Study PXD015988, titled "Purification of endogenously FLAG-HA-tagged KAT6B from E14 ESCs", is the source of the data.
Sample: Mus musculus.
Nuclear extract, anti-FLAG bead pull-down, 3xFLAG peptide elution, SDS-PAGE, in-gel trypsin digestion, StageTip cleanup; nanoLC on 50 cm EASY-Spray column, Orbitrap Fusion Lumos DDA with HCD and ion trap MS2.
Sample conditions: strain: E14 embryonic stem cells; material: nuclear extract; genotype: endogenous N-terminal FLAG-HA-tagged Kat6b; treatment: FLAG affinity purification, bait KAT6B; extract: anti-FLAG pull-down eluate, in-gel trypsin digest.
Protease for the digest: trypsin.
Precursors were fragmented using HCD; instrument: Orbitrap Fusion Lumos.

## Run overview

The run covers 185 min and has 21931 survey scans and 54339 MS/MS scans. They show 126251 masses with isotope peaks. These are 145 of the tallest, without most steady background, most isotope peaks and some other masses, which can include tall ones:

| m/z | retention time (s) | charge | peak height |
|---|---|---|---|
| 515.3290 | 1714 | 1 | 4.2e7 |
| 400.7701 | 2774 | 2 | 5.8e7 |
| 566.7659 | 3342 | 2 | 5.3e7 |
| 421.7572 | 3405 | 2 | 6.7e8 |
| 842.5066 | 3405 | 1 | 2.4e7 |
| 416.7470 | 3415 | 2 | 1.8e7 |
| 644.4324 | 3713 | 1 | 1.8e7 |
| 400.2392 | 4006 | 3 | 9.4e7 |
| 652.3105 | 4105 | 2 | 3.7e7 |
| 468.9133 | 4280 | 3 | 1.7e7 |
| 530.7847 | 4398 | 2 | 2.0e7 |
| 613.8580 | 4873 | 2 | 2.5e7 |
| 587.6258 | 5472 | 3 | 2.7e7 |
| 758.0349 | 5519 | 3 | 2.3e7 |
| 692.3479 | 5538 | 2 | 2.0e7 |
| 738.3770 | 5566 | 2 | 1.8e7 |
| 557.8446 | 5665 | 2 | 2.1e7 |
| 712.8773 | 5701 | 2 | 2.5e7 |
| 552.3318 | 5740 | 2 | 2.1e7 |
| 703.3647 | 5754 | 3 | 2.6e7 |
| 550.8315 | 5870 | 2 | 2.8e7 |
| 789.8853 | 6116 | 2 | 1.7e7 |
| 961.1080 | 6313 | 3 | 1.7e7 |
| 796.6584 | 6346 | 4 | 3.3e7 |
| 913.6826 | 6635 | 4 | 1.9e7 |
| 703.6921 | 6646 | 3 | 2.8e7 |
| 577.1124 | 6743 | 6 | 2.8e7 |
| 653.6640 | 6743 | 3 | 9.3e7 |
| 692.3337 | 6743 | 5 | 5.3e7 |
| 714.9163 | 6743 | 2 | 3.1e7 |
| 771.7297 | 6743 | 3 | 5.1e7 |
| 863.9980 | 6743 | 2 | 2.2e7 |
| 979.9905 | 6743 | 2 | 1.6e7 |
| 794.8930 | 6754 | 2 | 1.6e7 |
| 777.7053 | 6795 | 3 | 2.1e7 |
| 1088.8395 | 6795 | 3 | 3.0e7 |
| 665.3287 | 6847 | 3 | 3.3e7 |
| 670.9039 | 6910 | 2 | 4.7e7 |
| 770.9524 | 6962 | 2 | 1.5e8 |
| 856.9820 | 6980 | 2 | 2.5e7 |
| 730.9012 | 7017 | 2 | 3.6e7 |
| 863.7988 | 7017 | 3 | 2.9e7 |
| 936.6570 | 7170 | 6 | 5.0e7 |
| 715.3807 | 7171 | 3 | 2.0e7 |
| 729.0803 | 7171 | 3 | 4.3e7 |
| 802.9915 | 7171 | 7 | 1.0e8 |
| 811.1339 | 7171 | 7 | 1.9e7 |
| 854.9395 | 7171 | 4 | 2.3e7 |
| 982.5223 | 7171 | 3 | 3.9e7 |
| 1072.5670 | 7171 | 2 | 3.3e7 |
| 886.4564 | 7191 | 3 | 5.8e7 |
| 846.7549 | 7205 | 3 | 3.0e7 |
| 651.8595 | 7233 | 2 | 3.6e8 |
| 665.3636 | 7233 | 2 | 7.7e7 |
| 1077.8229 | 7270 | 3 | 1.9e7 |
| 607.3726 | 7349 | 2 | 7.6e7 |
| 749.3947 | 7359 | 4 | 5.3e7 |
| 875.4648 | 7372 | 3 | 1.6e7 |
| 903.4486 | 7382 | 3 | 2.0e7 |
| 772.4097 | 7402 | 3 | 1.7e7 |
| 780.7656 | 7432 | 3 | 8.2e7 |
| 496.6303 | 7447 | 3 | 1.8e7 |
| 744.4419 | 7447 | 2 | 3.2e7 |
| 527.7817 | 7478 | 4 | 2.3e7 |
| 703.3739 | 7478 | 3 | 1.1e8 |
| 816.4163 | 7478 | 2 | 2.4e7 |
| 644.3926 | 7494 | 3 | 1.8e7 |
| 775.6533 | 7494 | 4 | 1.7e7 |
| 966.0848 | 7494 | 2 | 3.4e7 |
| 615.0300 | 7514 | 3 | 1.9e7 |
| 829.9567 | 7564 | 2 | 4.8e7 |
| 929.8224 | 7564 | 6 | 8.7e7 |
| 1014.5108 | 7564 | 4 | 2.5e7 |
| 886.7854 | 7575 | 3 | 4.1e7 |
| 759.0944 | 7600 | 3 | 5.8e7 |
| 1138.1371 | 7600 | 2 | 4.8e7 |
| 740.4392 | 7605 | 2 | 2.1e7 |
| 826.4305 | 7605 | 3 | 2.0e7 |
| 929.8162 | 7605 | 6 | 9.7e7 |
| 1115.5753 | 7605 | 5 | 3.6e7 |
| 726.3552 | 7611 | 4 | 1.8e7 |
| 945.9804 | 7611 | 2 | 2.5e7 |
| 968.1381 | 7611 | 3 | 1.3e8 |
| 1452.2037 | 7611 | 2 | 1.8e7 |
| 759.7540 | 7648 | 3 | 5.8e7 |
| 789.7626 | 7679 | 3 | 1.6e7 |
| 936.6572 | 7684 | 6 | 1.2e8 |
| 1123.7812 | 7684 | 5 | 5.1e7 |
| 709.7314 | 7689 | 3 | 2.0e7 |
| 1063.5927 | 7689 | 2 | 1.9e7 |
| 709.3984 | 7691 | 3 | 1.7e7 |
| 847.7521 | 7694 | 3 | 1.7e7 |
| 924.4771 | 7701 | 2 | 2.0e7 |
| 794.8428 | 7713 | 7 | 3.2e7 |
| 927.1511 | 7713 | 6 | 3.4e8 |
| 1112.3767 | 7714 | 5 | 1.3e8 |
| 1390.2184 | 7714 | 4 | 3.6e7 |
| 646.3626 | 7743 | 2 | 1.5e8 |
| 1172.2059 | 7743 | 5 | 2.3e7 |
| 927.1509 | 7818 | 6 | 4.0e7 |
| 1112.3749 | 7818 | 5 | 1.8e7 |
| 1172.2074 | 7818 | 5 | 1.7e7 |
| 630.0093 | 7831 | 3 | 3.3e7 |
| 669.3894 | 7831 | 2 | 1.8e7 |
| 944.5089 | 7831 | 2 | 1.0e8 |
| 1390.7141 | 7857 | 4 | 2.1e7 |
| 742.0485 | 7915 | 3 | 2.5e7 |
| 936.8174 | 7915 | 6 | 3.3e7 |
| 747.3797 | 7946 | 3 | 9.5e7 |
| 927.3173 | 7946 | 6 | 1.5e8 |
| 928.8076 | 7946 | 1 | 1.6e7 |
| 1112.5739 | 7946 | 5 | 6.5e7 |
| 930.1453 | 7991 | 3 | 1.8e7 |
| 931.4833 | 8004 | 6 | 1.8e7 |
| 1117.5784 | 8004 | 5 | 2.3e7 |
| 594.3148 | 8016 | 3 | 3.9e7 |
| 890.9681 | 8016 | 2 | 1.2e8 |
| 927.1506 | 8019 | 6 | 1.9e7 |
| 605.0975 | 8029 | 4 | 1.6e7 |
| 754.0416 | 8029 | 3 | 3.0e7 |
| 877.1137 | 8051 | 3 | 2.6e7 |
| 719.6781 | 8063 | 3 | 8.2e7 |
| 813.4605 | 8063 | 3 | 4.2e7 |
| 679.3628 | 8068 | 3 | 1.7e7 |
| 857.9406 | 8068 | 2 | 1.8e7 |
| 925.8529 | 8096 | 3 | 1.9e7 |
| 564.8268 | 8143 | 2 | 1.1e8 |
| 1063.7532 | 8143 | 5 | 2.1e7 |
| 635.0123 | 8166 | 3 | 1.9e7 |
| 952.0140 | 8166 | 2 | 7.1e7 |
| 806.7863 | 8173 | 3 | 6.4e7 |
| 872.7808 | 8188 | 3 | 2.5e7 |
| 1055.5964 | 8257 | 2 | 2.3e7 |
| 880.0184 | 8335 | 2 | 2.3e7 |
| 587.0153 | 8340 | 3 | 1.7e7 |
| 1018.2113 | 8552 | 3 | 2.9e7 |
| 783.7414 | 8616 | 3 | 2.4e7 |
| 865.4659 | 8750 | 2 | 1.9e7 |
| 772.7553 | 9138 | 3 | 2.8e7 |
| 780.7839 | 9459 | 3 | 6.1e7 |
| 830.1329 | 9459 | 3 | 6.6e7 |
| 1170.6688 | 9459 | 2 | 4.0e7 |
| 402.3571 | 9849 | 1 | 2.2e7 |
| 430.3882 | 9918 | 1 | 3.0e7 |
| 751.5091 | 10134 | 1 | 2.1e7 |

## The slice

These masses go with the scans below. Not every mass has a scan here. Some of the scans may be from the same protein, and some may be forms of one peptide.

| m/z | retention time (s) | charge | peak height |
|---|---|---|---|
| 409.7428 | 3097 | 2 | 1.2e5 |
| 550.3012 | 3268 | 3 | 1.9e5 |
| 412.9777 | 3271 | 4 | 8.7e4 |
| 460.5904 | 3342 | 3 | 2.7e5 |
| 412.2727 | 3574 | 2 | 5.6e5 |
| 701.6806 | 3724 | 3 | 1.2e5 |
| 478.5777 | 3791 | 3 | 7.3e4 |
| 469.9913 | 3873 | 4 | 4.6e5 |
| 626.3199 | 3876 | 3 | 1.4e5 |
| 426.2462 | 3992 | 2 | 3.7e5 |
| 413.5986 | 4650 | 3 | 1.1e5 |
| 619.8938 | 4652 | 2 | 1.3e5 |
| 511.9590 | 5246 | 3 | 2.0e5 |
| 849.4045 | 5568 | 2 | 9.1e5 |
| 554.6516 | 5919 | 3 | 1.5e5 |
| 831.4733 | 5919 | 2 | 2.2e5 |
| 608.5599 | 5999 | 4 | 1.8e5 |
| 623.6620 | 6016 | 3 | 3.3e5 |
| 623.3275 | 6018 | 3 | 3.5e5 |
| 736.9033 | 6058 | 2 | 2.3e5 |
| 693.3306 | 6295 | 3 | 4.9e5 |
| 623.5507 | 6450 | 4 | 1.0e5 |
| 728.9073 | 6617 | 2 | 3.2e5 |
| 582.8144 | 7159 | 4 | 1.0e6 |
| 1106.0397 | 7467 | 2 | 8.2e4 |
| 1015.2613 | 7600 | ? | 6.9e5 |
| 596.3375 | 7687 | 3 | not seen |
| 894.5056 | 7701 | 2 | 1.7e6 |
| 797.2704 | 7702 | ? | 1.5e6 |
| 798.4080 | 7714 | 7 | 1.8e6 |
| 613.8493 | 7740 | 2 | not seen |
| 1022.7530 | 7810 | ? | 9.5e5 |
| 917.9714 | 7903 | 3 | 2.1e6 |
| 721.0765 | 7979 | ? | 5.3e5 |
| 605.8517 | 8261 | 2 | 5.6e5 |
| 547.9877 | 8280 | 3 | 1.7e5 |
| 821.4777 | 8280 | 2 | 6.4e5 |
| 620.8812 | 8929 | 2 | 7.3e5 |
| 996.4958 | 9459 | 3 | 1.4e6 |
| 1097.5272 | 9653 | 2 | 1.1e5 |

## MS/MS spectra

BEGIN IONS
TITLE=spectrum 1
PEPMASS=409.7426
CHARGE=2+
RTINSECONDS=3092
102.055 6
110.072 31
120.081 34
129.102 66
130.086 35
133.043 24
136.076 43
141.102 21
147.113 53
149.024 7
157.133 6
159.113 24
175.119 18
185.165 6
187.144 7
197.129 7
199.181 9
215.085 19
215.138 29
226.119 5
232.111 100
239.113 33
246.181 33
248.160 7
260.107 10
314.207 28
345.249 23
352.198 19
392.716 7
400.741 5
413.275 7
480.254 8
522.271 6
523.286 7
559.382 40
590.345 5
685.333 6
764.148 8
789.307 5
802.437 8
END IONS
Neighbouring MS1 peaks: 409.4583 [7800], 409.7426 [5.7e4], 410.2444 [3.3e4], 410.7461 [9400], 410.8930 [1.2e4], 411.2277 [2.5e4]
Candidate: C[Carbamidomethyl]VTIVVK [90%]
Source protein: Small subunit processome component 20 homolog (Utp20, Q5XG71)
Annotated peaks: 129.102 -> y1-H2O | 130.086 -> y1-NH3 | 133.043 -> a1 | 147.113 -> y1 | 232.111 -> a2 | 246.181 -> y2 | 260.107 -> b2 | 314.207 -> int. VTI | 345.249 -> y3 | 400.741 -> p-H2O 2+ | 413.275 -> int. VTIV | 559.382 -> y5

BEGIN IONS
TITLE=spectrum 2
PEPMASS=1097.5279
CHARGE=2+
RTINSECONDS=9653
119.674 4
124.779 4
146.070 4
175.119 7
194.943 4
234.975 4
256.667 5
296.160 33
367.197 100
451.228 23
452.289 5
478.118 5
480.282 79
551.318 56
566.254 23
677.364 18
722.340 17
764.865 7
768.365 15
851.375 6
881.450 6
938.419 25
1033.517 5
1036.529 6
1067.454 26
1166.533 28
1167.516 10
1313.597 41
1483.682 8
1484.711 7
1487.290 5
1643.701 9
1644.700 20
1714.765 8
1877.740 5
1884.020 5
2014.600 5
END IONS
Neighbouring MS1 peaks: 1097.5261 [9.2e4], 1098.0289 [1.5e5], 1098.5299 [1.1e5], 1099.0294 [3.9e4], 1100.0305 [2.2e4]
Candidate: [Gln->pyro-Glu]-QLAALAC[Carbamidomethyl]GLFVESEGVDFER [99%]
Source protein: Small subunit processome component 20 homolog (Utp20, Q5XG71)
Annotated peaks: 175.119 -> y1 | 296.160 -> b3 | 367.197 -> b4 | 451.228 -> y3 | 480.282 -> b5 | 551.318 -> b6 | 566.254 -> y4 | 722.340 -> y6 | 768.365 -> b8 | 851.375 -> y7 | 881.450 -> b9 | 938.419 -> y8 | 1067.454 -> y9 | 1166.533 -> y10 | 1313.597 -> y11 | 1483.682 -> y13 | 1643.701 -> y14 | 1714.765 -> y15

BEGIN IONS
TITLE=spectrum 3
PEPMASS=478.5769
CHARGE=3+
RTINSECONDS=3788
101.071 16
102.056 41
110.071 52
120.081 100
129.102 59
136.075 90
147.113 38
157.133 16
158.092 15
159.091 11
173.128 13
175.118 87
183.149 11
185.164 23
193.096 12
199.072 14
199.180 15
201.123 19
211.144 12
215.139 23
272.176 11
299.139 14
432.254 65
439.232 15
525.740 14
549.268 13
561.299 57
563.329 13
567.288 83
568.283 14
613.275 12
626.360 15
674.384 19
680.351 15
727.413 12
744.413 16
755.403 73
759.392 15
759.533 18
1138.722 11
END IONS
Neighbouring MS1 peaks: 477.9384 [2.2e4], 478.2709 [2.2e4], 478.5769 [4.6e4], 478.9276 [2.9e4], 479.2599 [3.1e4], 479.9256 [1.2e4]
Candidate: TNM[Oxidation]HIFIESGLR [90%]
Source protein: Small subunit processome component 20 homolog (Utp20, Q5XG71)
Annotated peaks: 102.056 -> E immonium | 110.071 -> H immonium | 120.081 -> F immonium | 158.092 -> y1-NH3 | 175.118 -> y1 | 199.072 -> b2-NH3 | 432.254 -> y4 | 561.299 -> y5 | 613.275 -> b5 | 674.384 -> y6

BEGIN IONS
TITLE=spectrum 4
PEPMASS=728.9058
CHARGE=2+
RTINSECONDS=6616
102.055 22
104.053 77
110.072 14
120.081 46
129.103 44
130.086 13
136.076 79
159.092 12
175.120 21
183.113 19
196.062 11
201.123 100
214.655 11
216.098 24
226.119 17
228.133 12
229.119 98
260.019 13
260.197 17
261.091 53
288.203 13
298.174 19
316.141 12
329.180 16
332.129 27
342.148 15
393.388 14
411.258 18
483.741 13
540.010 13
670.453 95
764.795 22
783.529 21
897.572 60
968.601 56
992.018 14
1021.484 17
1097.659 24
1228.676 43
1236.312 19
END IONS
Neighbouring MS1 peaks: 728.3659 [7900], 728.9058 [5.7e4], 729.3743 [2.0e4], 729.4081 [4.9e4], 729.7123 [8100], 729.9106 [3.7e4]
Candidate: EVMEANLPSILLK [99%]
Source protein: Small subunit processome component 20 homolog (Utp20, Q5XG71)
Annotated peaks: 102.055 -> a1 | 104.053 -> M immonium | 129.103 -> y1-H2O | 130.086 -> y1-NH3 | 201.123 -> a2 | 228.133 -> int. NL | 229.119 -> b2 | 260.197 -> y2 | 261.091 -> int. ME | 298.174 -> int. LPS | 332.129 -> int. MEA | 342.148 -> b3-H2O | 411.258 -> int. LPSI | 670.453 -> y6 | 783.529 -> y7 | 897.572 -> y8 | 968.601 -> y9 | 1097.659 -> y10 | 1228.676 -> y11

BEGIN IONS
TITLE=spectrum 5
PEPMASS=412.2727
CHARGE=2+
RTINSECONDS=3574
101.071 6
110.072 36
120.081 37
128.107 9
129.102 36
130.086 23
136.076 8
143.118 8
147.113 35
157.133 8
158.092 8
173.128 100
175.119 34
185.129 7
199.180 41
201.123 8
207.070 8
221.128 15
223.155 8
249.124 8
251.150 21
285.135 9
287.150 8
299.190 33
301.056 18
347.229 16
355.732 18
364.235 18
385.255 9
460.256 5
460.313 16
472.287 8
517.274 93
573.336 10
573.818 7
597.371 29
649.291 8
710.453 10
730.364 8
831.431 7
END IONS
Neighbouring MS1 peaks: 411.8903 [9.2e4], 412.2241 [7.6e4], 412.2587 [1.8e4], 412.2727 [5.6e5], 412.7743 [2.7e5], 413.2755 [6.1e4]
Candidate: LLHLSLK [95%]; alternatively LIHLSLK [5%]
Source protein: Small subunit processome component 20 homolog (Utp20, Q5XG71) (or a close relative)
Annotated peaks, taking the likeliest candidate: 110.072 -> H immonium | 129.102 -> y1-H2O | 130.086 -> y1-NH3 | 147.113 -> y1 | 199.180 -> a2 | 299.190 -> y5 2+ | 347.229 -> y3 | 355.732 -> y6 2+ | 364.235 -> b3 | 460.313 -> y4 | 597.371 -> y5 | 710.453 -> y6

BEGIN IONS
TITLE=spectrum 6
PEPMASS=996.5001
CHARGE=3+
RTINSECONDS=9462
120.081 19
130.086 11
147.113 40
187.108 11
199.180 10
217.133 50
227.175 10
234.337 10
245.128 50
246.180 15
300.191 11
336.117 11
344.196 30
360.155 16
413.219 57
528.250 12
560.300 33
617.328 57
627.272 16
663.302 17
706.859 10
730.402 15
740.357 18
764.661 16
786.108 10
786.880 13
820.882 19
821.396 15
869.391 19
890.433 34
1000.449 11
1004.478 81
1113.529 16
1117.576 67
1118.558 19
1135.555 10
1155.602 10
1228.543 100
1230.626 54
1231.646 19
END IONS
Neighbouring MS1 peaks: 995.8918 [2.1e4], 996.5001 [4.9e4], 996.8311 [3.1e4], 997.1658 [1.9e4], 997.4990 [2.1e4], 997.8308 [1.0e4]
Candidate: SSSEHVLEMLDPFVSVLINC[Carbamidomethyl]LGAQDVK [99%]
Source protein: Small subunit processome component 20 homolog (Utp20, Q5XG71)
Annotated peaks: 120.081 -> F immonium | 130.086 -> y1-NH3 | 147.113 -> y1 | 187.108 -> int. VS | 199.180 -> int. LI-CO | 217.133 -> int. PF-CO | 227.175 -> int. LI | 245.128 -> int. PF | 246.180 -> y2 | 300.191 -> int. SVL | 344.196 -> int. PFV | 360.155 -> int. MLD | 560.300 -> y5 | 617.328 -> y6 | 627.272 -> b6 | 663.302 -> b12 2+ | 730.402 -> y7 | 740.357 -> b7 | 820.882 -> b15-H2O 2+ | 869.391 -> b8 | 890.433 -> y8 | 1000.449 -> b9 | 1004.478 -> y9 | 1113.529 -> b10 | 1117.576 -> y10 | 1228.543 -> b11 | 1230.626 -> y22 2+

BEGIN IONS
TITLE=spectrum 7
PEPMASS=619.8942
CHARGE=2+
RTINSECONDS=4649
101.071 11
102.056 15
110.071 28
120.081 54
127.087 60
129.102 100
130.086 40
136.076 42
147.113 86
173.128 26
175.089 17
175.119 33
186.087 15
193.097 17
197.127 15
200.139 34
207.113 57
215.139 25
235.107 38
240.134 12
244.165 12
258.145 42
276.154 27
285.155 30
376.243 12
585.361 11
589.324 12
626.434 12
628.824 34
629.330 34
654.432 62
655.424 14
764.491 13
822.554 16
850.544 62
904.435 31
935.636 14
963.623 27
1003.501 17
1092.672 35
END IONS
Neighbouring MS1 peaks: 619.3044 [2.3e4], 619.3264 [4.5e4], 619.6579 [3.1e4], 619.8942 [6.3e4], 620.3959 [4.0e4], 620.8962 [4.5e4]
Candidate: RLGTLLPVIEK [99%]
Source protein: Small subunit processome component 20 homolog (Utp20, Q5XG71)
Annotated peaks: 102.056 -> E immonium | 129.102 -> y1-H2O | 130.086 -> y1-NH3 | 147.113 -> y1 | 258.145 -> y2-H2O | 276.154 -> y2 | 376.243 -> b7 2+ | 585.361 -> y5 | 626.434 -> a6 | 654.432 -> b6 | 822.554 -> a8 | 850.544 -> b8 | 935.636 -> a9 | 963.623 -> b9 | 1092.672 -> b10

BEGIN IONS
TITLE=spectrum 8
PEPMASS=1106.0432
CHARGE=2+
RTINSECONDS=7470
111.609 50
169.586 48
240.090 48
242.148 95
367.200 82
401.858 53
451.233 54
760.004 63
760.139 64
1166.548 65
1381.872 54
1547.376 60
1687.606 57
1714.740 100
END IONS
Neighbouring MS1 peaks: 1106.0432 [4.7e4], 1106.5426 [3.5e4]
Candidate: QLAALAC[Carbamidomethyl]GLFVESEGVDFER [60%]
Source protein: Small subunit processome component 20 homolog (Utp20, Q5XG71), if the peptide is right
Annotated peaks: 242.148 -> b2 | 367.200 -> b4-NH3 | 451.233 -> y3 | 1166.548 -> y10

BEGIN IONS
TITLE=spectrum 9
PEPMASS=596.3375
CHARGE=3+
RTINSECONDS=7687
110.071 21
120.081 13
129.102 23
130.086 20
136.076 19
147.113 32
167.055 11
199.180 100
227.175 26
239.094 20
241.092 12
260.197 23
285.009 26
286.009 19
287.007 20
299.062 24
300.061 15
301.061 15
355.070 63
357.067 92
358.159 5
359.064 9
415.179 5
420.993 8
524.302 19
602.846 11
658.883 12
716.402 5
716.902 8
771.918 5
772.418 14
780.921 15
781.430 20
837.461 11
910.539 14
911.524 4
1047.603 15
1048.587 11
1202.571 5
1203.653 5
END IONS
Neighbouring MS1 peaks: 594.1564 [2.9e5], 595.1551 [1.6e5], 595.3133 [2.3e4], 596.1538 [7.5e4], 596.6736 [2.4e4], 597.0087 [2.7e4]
Candidate: IIEDLGVHFLQYVLK [90%]
Source protein: Small subunit processome component 20 homolog (Utp20, Q5XG71)
Annotated peaks: 110.071 -> H immonium | 120.081 -> F immonium | 129.102 -> y1-H2O | 130.086 -> y1-NH3 | 136.076 -> Y immonium | 147.113 -> y1 | 199.180 -> a2 | 227.175 -> b2 | 260.197 -> y2 | 358.159 -> int. IED | 415.179 -> int. EDLG | 524.302 -> y8 2+ | 658.883 -> y11 2+ | 716.402 -> y12 2+ | 716.902 -> y12 2+ 13C | 771.918 -> y13-H2O 2+ | 772.418 -> y13-NH3 2+ | 780.921 -> y13 2+ | 837.461 -> y14 2+ | 910.539 -> y7 | 1047.603 -> y8

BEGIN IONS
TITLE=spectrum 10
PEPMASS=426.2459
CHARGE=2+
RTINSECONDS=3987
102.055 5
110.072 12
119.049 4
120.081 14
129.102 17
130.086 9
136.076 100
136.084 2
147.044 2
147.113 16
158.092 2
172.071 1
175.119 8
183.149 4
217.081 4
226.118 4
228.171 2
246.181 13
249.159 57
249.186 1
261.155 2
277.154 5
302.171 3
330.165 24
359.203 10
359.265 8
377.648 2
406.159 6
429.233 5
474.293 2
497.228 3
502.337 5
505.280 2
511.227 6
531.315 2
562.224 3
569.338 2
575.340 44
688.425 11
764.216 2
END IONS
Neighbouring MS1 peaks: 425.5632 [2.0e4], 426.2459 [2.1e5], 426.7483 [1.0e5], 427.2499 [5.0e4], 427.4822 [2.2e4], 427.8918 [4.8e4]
Candidate: YITDIVK [99%]
Source protein: Small subunit processome component 20 homolog (Utp20, Q5XG71)
Annotated peaks: 129.102 -> y1-H2O | 130.086 -> y1-NH3 | 136.076 -> Y immonium | 147.113 -> y1 | 217.081 -> int. TD | 228.171 -> y2-H2O | 246.181 -> y2 | 249.159 -> a2 | 277.154 -> b2 | 330.165 -> int. ITD | 359.265 -> y3 | 429.233 -> int. TDIV | 474.293 -> y4 | 575.340 -> y5 | 688.425 -> y6

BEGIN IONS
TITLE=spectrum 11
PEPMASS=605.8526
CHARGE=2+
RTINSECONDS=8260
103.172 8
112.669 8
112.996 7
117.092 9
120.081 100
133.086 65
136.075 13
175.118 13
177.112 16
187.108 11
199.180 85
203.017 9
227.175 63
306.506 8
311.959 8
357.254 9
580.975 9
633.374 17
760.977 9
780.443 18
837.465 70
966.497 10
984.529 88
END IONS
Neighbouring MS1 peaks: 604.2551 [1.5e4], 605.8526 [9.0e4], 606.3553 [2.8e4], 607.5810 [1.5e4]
Candidate: LLFGFLTLMR [99%]
Source protein: Small subunit processome component 20 homolog (Utp20, Q5XG71)
Annotated peaks: 120.081 -> F immonium | 175.118 -> y1 | 199.180 -> a2 | 227.175 -> b2 | 633.374 -> y5 | 780.443 -> y6 | 837.465 -> y7 | 984.529 -> y8

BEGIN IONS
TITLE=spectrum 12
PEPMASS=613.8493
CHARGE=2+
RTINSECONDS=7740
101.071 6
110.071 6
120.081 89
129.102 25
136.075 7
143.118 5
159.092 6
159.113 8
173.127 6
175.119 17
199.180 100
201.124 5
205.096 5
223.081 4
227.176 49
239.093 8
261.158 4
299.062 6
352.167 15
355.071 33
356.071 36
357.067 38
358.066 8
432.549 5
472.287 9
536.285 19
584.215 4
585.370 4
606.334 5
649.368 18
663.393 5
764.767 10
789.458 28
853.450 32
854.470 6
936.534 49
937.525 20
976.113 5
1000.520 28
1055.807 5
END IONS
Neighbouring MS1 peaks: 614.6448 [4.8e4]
Against scan 11, the neutral mass is about 15.99 Da heavier. The peaks in common include scan 11's b2 and y1. Shifted by that mass: scan 11's y5 to 649.368, y7 to 853.450, y8 to 1000.520.
Candidate: LLFGFLTLM[Oxidation]R [99%]
Source protein: Small subunit processome component 20 homolog (Utp20, Q5XG71)
Annotated peaks: 120.081 -> F immonium | 175.119 -> y1 | 199.180 -> a2 | 205.096 -> int. FG | 227.176 -> b2 | 261.158 -> int. LF | 352.167 -> int. FGF | 472.287 -> y4-CH4SO | 536.285 -> y4 | 585.370 -> y5-CH4SO | 649.368 -> y5 | 789.458 -> y7-CH4SO | 853.450 -> y7 | 1000.520 -> y8

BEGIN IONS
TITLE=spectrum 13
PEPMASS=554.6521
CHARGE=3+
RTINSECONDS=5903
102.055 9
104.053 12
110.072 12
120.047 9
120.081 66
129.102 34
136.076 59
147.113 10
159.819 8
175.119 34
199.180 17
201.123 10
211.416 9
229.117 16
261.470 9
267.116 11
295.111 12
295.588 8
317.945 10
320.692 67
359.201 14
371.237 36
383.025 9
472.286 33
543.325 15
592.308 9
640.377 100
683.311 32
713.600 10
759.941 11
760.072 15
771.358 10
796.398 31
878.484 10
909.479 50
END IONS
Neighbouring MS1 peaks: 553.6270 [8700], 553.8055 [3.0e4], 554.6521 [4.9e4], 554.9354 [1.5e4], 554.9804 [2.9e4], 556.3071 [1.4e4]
Candidate: LPPQSC[Carbamidomethyl]LLLPATPVR [99%]
Source protein: Small subunit processome component 20 homolog (Utp20, Q5XG71)
Annotated peaks: 175.119 -> y1 | 320.692 -> y6 2+ | 371.237 -> y3 | 472.286 -> y4 | 543.325 -> y5 | 640.377 -> y6 | 683.311 -> b6 | 796.398 -> b7 | 909.479 -> b8

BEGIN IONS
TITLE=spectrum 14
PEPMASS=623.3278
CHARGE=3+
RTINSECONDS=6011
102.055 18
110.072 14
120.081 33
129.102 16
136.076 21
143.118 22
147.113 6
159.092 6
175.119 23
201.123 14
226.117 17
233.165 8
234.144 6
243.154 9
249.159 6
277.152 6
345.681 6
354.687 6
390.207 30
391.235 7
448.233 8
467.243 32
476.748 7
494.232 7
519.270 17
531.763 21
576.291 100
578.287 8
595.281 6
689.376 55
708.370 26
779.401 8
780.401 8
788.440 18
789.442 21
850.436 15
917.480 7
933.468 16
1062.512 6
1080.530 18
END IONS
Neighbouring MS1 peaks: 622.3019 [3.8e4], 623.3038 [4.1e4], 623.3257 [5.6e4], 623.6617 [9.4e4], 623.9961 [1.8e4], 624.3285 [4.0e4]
Candidate: HENITIAATEVIGAIC[Carbamidomethyl]R [99%]
Source protein: Small subunit processome component 20 homolog (Utp20, Q5XG71)
Annotated peaks: 102.055 -> E immonium | 110.072 -> H immonium | 175.119 -> y1 | 345.681 -> b6-H2O 2+ | 354.687 -> b6 2+ | 390.207 -> b7 2+ | 448.233 -> y3 | 467.243 -> b9-H2O 2+ | 494.232 -> b4 | 519.270 -> y4 | 531.763 -> b10-H2O 2+ | 576.291 -> y5 | 595.281 -> b5 | 689.376 -> y6 | 708.370 -> b6 | 779.401 -> b7 | 788.440 -> y7 | 850.436 -> b8 | 917.480 -> y8 | 933.468 -> b9-H2O | 1062.512 -> b10-H2O | 1080.530 -> b10

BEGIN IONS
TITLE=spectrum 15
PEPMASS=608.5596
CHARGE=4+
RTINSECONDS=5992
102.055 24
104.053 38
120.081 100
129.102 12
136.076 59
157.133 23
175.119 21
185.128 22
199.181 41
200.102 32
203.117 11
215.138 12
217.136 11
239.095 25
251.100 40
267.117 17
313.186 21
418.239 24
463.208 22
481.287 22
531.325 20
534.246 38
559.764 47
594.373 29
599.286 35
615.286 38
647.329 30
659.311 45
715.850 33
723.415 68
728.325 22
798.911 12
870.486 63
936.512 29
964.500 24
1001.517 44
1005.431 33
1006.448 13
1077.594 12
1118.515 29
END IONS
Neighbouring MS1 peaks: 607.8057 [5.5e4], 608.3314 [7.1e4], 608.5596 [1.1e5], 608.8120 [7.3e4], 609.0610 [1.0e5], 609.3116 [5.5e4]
Candidate: LRPNLEFMLAQLNYEHETGR [99%]
Source protein: Small subunit processome component 20 homolog (Utp20, Q5XG71)
Annotated peaks: 102.055 -> E immonium | 104.053 -> M immonium | 120.081 -> F immonium | 136.076 -> Y immonium | 157.133 -> int. LA-CO | 175.119 -> y1 | 185.128 -> int. LA | 200.102 -> int. AQ | 313.186 -> int. LAQ | 481.287 -> b4 | 559.764 -> y9 2+ | 594.373 -> b5 | 599.286 -> y5 | 615.286 -> y10-NH3 2+ | 659.311 -> y11 2+ | 715.850 -> y12 2+ | 723.415 -> b6 | 728.325 -> y6 | 870.486 -> b7 | 1001.517 -> b8 | 1005.431 -> y8 | 1118.515 -> y9
Another precursor seems to contribute: LIEALSHEAIVLAAC[Carbamidomethyl]GR, 3+, precursor 608.33. Ions: 463.208 -> y4 | 534.246 -> y5 | 647.329 -> y6 | 1077.594 -> b10

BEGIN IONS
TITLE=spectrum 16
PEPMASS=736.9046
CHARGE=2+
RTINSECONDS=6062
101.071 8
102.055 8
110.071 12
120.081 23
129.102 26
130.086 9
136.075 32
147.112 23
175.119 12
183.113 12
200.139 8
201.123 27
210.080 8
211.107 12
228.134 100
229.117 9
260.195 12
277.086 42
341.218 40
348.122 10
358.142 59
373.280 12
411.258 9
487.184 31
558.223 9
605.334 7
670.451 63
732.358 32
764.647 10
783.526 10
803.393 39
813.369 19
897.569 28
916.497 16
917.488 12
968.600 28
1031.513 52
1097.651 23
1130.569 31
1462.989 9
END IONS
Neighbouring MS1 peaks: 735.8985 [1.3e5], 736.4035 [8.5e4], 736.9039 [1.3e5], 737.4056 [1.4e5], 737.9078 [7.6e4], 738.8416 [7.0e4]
Relative to scan 4, this peptide measures about 16.00 Da heavier. The peaks in common include that scan's b2, y2, y6, y7, y8, y9 and y10.
Candidate: EVM[Oxidation]EANLPSILLK [99%]
Source protein: Small subunit processome component 20 homolog (Utp20, Q5XG71)
Annotated peaks: 102.055 -> a1 | 129.102 -> y1-H2O | 130.086 -> y1-NH3 | 147.112 -> y1 | 201.123 -> a2 | 211.107 -> b2-H2O | 229.117 -> b2 | 260.195 -> y2 | 348.122 -> int. M[Oxidation]EA | 358.142 -> b3-H2O | 373.280 -> y3 | 411.258 -> int. LPSI | 487.184 -> b4-H2O | 558.223 -> b5-H2O | 670.451 -> y6 | 783.526 -> y7 | 897.569 -> y8 | 968.600 -> y9 | 1097.651 -> y10
Another precursor seems to contribute: LNLVDLAGSENIGR, 2+, precursor 735.90. Ions: 175.119 -> y1 | 228.134 -> b2 | 341.218 -> b3 | 732.358 -> y7 | 803.393 -> y8 | 1031.513 -> y10 | 1130.569 -> y11

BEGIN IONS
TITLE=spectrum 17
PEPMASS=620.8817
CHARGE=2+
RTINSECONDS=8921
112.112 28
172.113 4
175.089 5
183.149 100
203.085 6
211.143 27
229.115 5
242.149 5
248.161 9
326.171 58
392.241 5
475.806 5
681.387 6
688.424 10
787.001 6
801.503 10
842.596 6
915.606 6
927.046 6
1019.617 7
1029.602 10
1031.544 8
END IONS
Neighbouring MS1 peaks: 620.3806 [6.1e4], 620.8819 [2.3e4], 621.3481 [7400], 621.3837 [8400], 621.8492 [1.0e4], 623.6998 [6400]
Candidate: IPALKEGLRSR selected as M+1 [40%]
Source protein: Kinesin-like protein KIF2C (Kif2c, Q922S8), if the peptide is right
Annotated peaks: 183.149 -> a2 | 211.143 -> b2 | 1029.602 -> y9

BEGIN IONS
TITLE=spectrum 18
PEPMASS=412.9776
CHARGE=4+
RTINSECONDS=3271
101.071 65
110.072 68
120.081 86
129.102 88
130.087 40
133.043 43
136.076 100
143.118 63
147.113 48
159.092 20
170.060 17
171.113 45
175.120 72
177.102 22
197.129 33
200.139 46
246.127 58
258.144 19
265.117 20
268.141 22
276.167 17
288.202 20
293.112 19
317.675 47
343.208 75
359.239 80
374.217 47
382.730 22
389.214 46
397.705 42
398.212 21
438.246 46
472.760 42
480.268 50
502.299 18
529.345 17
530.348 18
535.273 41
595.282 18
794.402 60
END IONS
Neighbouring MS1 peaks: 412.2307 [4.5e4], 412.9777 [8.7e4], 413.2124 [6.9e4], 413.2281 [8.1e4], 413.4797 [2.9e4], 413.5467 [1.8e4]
Candidate: HFIHVLQSGQINQK [99%]
Source protein: Small subunit processome component 20 homolog (Utp20, Q5XG71)
Annotated peaks: 101.071 -> Q immonium | 110.072 -> H immonium | 120.081 -> F immonium | 129.102 -> y1-H2O | 130.087 -> y1-NH3 | 147.113 -> y1 | 258.144 -> y2-NH3 | 268.141 -> b4 2+ | 317.675 -> b5 2+ | 374.217 -> b6 2+ | 389.214 -> y3 | 398.212 -> b3 | 438.246 -> b7 2+ | 472.760 -> b8-H2O 2+ | 502.299 -> y4 | 535.273 -> b4

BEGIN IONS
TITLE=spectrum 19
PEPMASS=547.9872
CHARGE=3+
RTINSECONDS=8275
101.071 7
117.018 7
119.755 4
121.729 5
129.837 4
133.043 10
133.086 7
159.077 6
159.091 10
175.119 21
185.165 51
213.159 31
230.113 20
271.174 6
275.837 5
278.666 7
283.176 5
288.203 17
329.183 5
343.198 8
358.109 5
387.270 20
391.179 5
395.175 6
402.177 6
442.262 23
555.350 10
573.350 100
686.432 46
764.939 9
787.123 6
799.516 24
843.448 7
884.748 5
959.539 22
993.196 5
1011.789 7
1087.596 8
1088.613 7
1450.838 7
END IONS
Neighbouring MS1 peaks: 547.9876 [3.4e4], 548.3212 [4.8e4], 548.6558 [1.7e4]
Candidate: VITGALQC[Carbamidomethyl]LIWVLR [99%]
Source protein: Small subunit processome component 20 homolog (Utp20, Q5XG71)
Annotated peaks: 101.071 -> Q immonium | 133.043 -> C(cam) immonium | 159.077 -> int. TG | 159.091 -> W immonium | 175.119 -> y1 | 185.165 -> a2 | 213.159 -> b2 | 230.113 -> int. TGA | 271.174 -> y2-NH3 | 278.666 -> y4-NH3 2+ | 288.203 -> y2 | 343.198 -> int. ITGA | 387.270 -> y3 | 402.177 -> int. LQC[Carbamidomethyl] | 442.262 -> b5 | 555.350 -> b6 | 573.350 -> y4 | 686.432 -> y5 | 799.516 -> y6 | 959.539 -> y7 | 1087.596 -> y8

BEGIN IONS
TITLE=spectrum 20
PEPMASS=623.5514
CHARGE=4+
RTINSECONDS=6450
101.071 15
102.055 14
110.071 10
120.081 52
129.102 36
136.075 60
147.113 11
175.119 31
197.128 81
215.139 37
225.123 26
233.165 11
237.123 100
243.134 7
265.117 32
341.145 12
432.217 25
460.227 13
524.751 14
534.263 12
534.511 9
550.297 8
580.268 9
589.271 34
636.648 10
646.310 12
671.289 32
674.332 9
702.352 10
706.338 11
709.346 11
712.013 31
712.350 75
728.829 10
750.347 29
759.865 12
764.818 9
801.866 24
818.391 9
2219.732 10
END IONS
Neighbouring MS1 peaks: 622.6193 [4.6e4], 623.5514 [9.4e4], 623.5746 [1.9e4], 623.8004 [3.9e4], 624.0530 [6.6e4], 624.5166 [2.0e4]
Candidate: EIDPENFKDIIEETEEKAADR [99%]
Source protein: Small subunit processome component 20 homolog (Utp20, Q5XG71)
Annotated peaks: 102.055 -> a1 | 120.081 -> F immonium | 175.119 -> y1 | 215.139 -> a2 | 225.123 -> b2-H2O | 243.134 -> b2 | 341.145 -> int. PEN | 432.217 -> y4 | 460.227 -> y8 2+ | 524.751 -> y9 2+ | 534.263 -> y18 4+ | 534.511 -> y18 4+ 13C | 580.268 -> y10-H2O 2+ | 589.271 -> y10 2+ | 636.648 -> y16 3+ | 702.352 -> y12 2+ | 712.013 -> y18 3+ | 712.350 -> y18 3+ 13C | 750.347 -> y19 3+ | 759.865 -> y13 2+ | 818.391 -> y7

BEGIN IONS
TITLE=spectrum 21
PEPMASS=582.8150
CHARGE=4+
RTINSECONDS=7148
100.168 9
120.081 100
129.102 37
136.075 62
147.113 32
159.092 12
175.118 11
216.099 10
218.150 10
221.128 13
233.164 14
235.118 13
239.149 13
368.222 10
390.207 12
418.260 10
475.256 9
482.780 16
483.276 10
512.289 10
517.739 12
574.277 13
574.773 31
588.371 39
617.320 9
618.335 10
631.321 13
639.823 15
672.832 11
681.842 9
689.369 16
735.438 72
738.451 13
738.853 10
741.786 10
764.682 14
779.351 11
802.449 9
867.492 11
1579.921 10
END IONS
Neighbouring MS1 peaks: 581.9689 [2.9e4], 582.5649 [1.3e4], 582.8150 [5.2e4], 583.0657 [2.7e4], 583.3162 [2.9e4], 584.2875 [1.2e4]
Candidate: QKPGHPEYDILTNVFAVLSAK selected as M+1 [90%]
Source protein: Small subunit processome component 20 homolog (Utp20, Q5XG71)
Annotated peaks: 120.081 -> b2-H2O 2+ | 129.102 -> y1-H2O | 136.075 -> Y immonium | 147.113 -> y1 | 216.099 -> int. TN | 218.150 -> y2 | 235.118 -> int. HP | 239.149 -> b2-H2O | 368.222 -> y7 2+ | 418.260 -> y4 | 517.739 -> b9-H2O 2+ | 574.277 -> b10-H2O 2+ | 574.773 -> b10-NH3 2+ | 588.371 -> y6 | 631.321 -> b11-NH3 2+ | 639.823 -> b11 2+ | 681.842 -> b12-NH3 2+ | 735.438 -> y7 | 738.853 -> b13-NH3 2+

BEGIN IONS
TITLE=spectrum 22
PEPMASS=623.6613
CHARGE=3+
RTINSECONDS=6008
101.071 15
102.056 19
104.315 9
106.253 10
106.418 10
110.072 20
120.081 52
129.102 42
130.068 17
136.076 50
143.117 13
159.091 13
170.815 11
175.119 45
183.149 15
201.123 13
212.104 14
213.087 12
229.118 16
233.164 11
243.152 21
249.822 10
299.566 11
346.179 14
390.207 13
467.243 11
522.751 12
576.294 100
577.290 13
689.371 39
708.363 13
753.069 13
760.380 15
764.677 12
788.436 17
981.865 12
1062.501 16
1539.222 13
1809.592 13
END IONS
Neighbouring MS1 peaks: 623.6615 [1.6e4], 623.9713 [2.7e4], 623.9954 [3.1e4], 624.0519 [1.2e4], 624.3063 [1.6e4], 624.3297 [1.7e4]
Candidate: HENITIAATEVIGAIC[Carbamidomethyl]R selected as M+1 [90%]
Source protein: Small subunit processome component 20 homolog (Utp20, Q5XG71)
Annotated peaks: 102.056 -> E immonium | 110.072 -> H immonium | 175.119 -> y1 | 346.179 -> b6-NH3 2+ | 390.207 -> b7 2+ | 467.243 -> b9-H2O 2+ | 576.294 -> y5 | 689.371 -> y6 | 708.363 -> b6 | 788.436 -> y7 | 1062.501 -> b10-H2O

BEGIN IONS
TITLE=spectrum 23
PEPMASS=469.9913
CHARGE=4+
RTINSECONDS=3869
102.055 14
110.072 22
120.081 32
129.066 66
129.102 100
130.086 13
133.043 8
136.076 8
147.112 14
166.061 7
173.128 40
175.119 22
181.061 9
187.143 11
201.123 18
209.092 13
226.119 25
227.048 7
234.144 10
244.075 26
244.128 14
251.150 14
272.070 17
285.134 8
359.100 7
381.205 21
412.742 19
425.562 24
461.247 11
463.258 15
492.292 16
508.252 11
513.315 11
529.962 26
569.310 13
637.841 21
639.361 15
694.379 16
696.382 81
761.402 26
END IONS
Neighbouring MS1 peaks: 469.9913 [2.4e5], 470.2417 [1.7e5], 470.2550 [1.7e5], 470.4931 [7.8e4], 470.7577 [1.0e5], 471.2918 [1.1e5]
Candidate: EC[Carbamidomethyl]SIIHFTKPSETLSK [90%]
Source protein: Small subunit processome component 20 homolog (Utp20, Q5XG71)
Annotated peaks: 102.055 -> a1 | 110.072 -> H immonium | 120.081 -> F immonium | 129.102 -> y1-H2O | 130.086 -> y1-NH3 | 133.043 -> C(cam) immonium | 147.112 -> y1 | 234.144 -> y2 | 272.070 -> b2-H2O | 359.100 -> b3-H2O | 381.205 -> y7 2+ | 425.562 -> y11 3+ | 463.258 -> y12 3+ | 529.962 -> y14 3+ | 569.310 -> y10 2+ | 637.841 -> y11 2+ | 694.379 -> y12 2+ | 761.402 -> y7

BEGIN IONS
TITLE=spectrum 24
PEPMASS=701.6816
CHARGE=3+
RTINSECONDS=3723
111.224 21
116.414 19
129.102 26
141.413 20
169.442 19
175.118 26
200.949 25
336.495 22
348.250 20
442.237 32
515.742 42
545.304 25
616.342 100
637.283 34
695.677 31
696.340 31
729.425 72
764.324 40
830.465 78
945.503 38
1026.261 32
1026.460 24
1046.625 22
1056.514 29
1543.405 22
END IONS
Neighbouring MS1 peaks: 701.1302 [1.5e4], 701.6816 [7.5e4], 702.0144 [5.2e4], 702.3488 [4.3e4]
Candidate: RGEVKDSEEQDTLADALAR [90%]
Source protein: Small subunit processome component 20 homolog (Utp20, Q5XG71)
Annotated peaks: 175.118 -> y1 | 442.237 -> b4 | 515.742 -> b9 2+ | 545.304 -> y5 | 616.342 -> y6 | 637.283 -> b11 2+ | 695.677 -> p-H2O 3+ | 729.425 -> y7 | 830.465 -> y8 | 945.503 -> y9 | 1056.514 -> y10-NH3

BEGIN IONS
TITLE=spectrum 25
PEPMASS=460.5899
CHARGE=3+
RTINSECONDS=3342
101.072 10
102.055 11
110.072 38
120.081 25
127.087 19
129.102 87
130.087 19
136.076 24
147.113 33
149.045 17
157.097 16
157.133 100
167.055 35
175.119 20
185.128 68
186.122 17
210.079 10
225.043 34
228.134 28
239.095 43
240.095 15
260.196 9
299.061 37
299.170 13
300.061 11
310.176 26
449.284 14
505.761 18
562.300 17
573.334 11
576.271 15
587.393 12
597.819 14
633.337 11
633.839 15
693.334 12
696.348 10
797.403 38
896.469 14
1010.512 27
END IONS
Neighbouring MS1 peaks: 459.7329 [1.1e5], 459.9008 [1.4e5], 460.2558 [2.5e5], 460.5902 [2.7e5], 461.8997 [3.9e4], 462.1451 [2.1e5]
Candidate: LAALNVTEKEYK selected as M+1 [99%]
Source protein: Small subunit processome component 20 homolog (Utp20, Q5XG71)
Annotated peaks: 102.055 -> E immonium | 129.102 -> y1-H2O | 130.087 -> y1-NH3 | 136.076 -> Y immonium | 147.113 -> y1 | 157.133 -> a2 | 185.128 -> b2 | 228.134 -> int. LN | 299.170 -> int. ALN | 310.176 -> y2 | 505.761 -> y8 2+ | 562.300 -> y9 2+ | 597.819 -> y10 2+ | 633.337 -> y11 2+ | 633.839 -> y11 2+ 13C | 696.348 -> y5 | 797.403 -> y6 | 896.469 -> y7 | 1010.512 -> y8

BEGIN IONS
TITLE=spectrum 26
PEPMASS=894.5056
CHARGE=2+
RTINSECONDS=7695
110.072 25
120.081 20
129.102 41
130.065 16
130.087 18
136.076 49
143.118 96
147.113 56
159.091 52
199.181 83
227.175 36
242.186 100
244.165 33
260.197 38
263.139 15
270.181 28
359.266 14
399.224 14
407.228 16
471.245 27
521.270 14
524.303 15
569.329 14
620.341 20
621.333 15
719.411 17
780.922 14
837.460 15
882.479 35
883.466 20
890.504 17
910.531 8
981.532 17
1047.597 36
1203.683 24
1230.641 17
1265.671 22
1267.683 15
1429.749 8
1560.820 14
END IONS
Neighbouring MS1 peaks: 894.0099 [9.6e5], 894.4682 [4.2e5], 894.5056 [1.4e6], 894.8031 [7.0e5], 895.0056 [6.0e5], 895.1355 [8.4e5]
Candidate: IIEDLGVHFLQYVLK selected as M+1 [99%]
Source protein: Small subunit processome component 20 homolog (Utp20, Q5XG71)
Annotated peaks: 110.072 -> H immonium | 120.081 -> F immonium | 129.102 -> y1-H2O | 130.087 -> y1-NH3 | 136.076 -> Y immonium | 147.113 -> y1 | 199.181 -> a2 | 227.175 -> b2 | 242.186 -> y2-H2O | 260.197 -> y2 | 263.139 -> int. YV | 270.181 -> int. LGV | 359.266 -> y3 | 471.245 -> b4 | 524.303 -> y8 2+ | 780.922 -> y13 2+ | 837.460 -> y14 2+ | 910.531 -> y7 | 1047.597 -> y8 | 1203.683 -> y10

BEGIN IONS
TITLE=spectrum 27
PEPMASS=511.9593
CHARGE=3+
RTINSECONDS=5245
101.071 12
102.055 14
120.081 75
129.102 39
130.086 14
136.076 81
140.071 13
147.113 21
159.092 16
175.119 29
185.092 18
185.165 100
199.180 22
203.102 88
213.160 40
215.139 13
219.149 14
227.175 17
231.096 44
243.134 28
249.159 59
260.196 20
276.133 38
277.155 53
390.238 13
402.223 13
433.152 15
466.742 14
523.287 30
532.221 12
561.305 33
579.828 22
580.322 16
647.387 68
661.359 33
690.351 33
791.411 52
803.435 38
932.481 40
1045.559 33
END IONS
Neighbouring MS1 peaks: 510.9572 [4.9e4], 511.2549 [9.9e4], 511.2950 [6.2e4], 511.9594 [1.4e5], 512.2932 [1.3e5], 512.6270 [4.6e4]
Candidate: VLYLLELESGNKR [99%]
Source protein: Small subunit processome component 20 homolog (Utp20, Q5XG71)
Annotated peaks: 102.055 -> E immonium | 136.076 -> Y immonium | 175.119 -> y1 | 185.165 -> a2 | 199.180 -> int. LL-CO | 213.160 -> b2 | 215.139 -> int. LE-CO | 227.175 -> int. LL | 243.134 -> int. LE | 249.159 -> int. LY-CO | 277.155 -> int. LY | 390.238 -> int. LYL | 402.223 -> y7 2+ | 466.742 -> y8 2+ | 523.287 -> y9 2+ | 561.305 -> y5 | 579.828 -> y10 2+ | 661.359 -> y11 2+ | 690.351 -> y6 | 803.435 -> y7 | 932.481 -> y8 | 1045.559 -> y9

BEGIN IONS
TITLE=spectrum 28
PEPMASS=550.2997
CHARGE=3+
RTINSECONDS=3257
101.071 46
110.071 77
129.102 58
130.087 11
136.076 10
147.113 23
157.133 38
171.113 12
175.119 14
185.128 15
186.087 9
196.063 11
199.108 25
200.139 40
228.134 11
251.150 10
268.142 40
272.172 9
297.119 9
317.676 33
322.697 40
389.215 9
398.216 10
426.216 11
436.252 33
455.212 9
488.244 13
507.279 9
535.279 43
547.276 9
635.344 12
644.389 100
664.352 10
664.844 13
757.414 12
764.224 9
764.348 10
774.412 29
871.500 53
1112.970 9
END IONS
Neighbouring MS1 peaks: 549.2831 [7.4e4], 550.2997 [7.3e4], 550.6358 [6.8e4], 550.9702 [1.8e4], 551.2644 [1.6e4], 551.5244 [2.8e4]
The same neutral mass as scan 18, in a different charge state and at about the same time. The peaks in common include that scan's b3, b4, b4 2+, b5 2+, y1 and y3.
Candidate: HFIHVLQSGQINQK [90%]
Source protein: Small subunit processome component 20 homolog (Utp20, Q5XG71)
Annotated peaks: 101.071 -> Q immonium | 110.071 -> H immonium | 129.102 -> y1-H2O | 130.087 -> y1-NH3 | 147.113 -> y1 | 268.142 -> b4 2+ | 317.676 -> b5 2+ | 389.215 -> y3 | 398.216 -> b3 | 507.279 -> a4 | 535.279 -> b4 | 774.412 -> y7

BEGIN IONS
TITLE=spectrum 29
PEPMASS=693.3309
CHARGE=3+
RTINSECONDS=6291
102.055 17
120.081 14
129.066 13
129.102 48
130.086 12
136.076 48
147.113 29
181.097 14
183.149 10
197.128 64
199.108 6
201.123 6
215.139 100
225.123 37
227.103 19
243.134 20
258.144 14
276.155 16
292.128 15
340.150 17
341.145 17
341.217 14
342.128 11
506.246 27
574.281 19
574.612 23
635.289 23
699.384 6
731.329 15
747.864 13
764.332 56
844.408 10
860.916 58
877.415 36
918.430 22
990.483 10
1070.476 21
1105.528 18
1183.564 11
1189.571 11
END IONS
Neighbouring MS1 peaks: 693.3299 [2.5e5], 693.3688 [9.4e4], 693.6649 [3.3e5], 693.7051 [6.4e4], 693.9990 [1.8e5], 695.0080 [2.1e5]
Candidate: EIDPENFKDIIEETEEK [99%]
Source protein: Small subunit processome component 20 homolog (Utp20, Q5XG71)
Annotated peaks: 102.055 -> a1 | 120.081 -> F immonium | 129.102 -> y1-H2O | 130.086 -> y1-NH3 | 147.113 -> y1 | 199.108 -> int. PE-CO | 215.139 -> a2 | 225.123 -> b2-H2O | 227.103 -> int. PE | 243.134 -> b2 | 258.144 -> y2-H2O | 276.155 -> y2 | 340.150 -> b3-H2O | 341.145 -> int. PEN | 342.128 -> int. DPE | 506.246 -> y4 | 574.281 -> y14 3+ | 574.612 -> y14 3+ 13C | 635.289 -> y5 | 747.864 -> y12 2+ | 764.332 -> y6 | 860.916 -> y14 2+ | 877.415 -> y7 | 918.430 -> y15 2+ | 1070.476 -> b9-H2O | 1105.528 -> y9 | 1183.564 -> b10-H2O

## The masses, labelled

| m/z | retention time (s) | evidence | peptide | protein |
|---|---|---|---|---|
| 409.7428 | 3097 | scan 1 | C[Carbamidomethyl]VTIVVK | Utp20 |
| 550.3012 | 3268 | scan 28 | HFIHVLQSGQINQK | Utp20 |
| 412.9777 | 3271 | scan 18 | HFIHVLQSGQINQK | Utp20 |
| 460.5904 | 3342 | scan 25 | LAALNVTEKEYK selected as M+1 | Utp20 |
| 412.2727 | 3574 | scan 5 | LLHLSLK | Utp20 (or a close relative) |
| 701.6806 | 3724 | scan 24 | RGEVKDSEEQDTLADALAR | Utp20 |
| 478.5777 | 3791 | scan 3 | TNM[Oxidation]HIFIESGLR | Utp20 |
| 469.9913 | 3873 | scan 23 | EC[Carbamidomethyl]SIIHFTKPSETLSK | Utp20 |
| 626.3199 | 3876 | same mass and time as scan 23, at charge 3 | EC[Carbamidomethyl]SIIHFTKPSETLSK | Utp20 |
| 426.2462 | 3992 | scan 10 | YITDIVK | Utp20 |
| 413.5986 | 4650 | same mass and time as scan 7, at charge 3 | RLGTLLPVIEK | Utp20 |
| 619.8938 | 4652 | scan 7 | RLGTLLPVIEK | Utp20 |
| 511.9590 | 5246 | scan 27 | VLYLLELESGNKR | Utp20 |
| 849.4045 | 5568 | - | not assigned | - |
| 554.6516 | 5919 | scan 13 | LPPQSC[Carbamidomethyl]LLLPATPVR | Utp20 |
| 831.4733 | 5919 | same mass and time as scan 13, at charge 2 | LPPQSC[Carbamidomethyl]LLLPATPVR | Utp20 |
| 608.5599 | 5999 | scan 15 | LRPNLEFMLAQLNYEHETGR | Utp20 |
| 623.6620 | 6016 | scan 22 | HENITIAATEVIGAIC[Carbamidomethyl]R selected as M+1 | Utp20 |
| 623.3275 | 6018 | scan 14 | HENITIAATEVIGAIC[Carbamidomethyl]R | Utp20 |
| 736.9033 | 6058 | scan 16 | EVM[Oxidation]EANLPSILLK | Utp20 |
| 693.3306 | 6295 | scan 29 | EIDPENFKDIIEETEEK | Utp20 |
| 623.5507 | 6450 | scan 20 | EIDPENFKDIIEETEEKAADR | Utp20 |
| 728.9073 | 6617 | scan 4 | EVMEANLPSILLK | Utp20 |
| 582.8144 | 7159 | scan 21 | QKPGHPEYDILTNVFAVLSAK selected as M+1 | Utp20 |
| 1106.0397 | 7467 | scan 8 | QLAALAC[Carbamidomethyl]GLFVESEGVDFER (uncertain) | Utp20, if the peptide is right |
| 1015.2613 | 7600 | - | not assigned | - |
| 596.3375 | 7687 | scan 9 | IIEDLGVHFLQYVLK | Utp20 |
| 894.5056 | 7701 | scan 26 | IIEDLGVHFLQYVLK selected as M+1 | Utp20 |
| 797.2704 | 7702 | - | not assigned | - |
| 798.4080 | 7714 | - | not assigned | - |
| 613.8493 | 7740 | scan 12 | LLFGFLTLM[Oxidation]R | Utp20 |
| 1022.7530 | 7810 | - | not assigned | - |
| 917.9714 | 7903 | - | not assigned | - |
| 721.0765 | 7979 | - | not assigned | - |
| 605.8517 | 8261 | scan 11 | LLFGFLTLMR | Utp20 |
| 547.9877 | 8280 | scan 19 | VITGALQC[Carbamidomethyl]LIWVLR | Utp20 |
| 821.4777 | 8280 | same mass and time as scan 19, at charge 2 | VITGALQC[Carbamidomethyl]LIWVLR | Utp20 |
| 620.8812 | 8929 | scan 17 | IPALKEGLRSR selected as M+1 (only a guess) | Kif2c, if the peptide is right |
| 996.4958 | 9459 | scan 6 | SSSEHVLEMLDPFVSVLINC[Carbamidomethyl]LGAQDVK | Utp20 |
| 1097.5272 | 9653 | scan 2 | [Gln->pyro-Glu]-QLAALAC[Carbamidomethyl]GLFVESEGVDFER | Utp20 |

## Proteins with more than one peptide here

- Scans 1, 2, 3, 4, 5, 6, 7, 9, 10, 11, 12, 13, 14, 15, 16, 18, 19, 20, 21, 22, 23, 24, 25, 26, 27, 28 and 29: 22 peptides of Small subunit processome component 20 homolog (Utp20, Q5XG71). These scans cover residues 1223-1243, 1425-1431, 1503-1514, 1628-1644, 1657-1670, 1837-1849, 1872-1886, 2053-2067, 2078-2096, 2102-2142, 2186-2192, 2281-2300, 2382-2443, 2448-2463 and 2563-2593 of its 2788 residues. 1 of the peptides could also come from a close relative. Scan 8 may belong here too.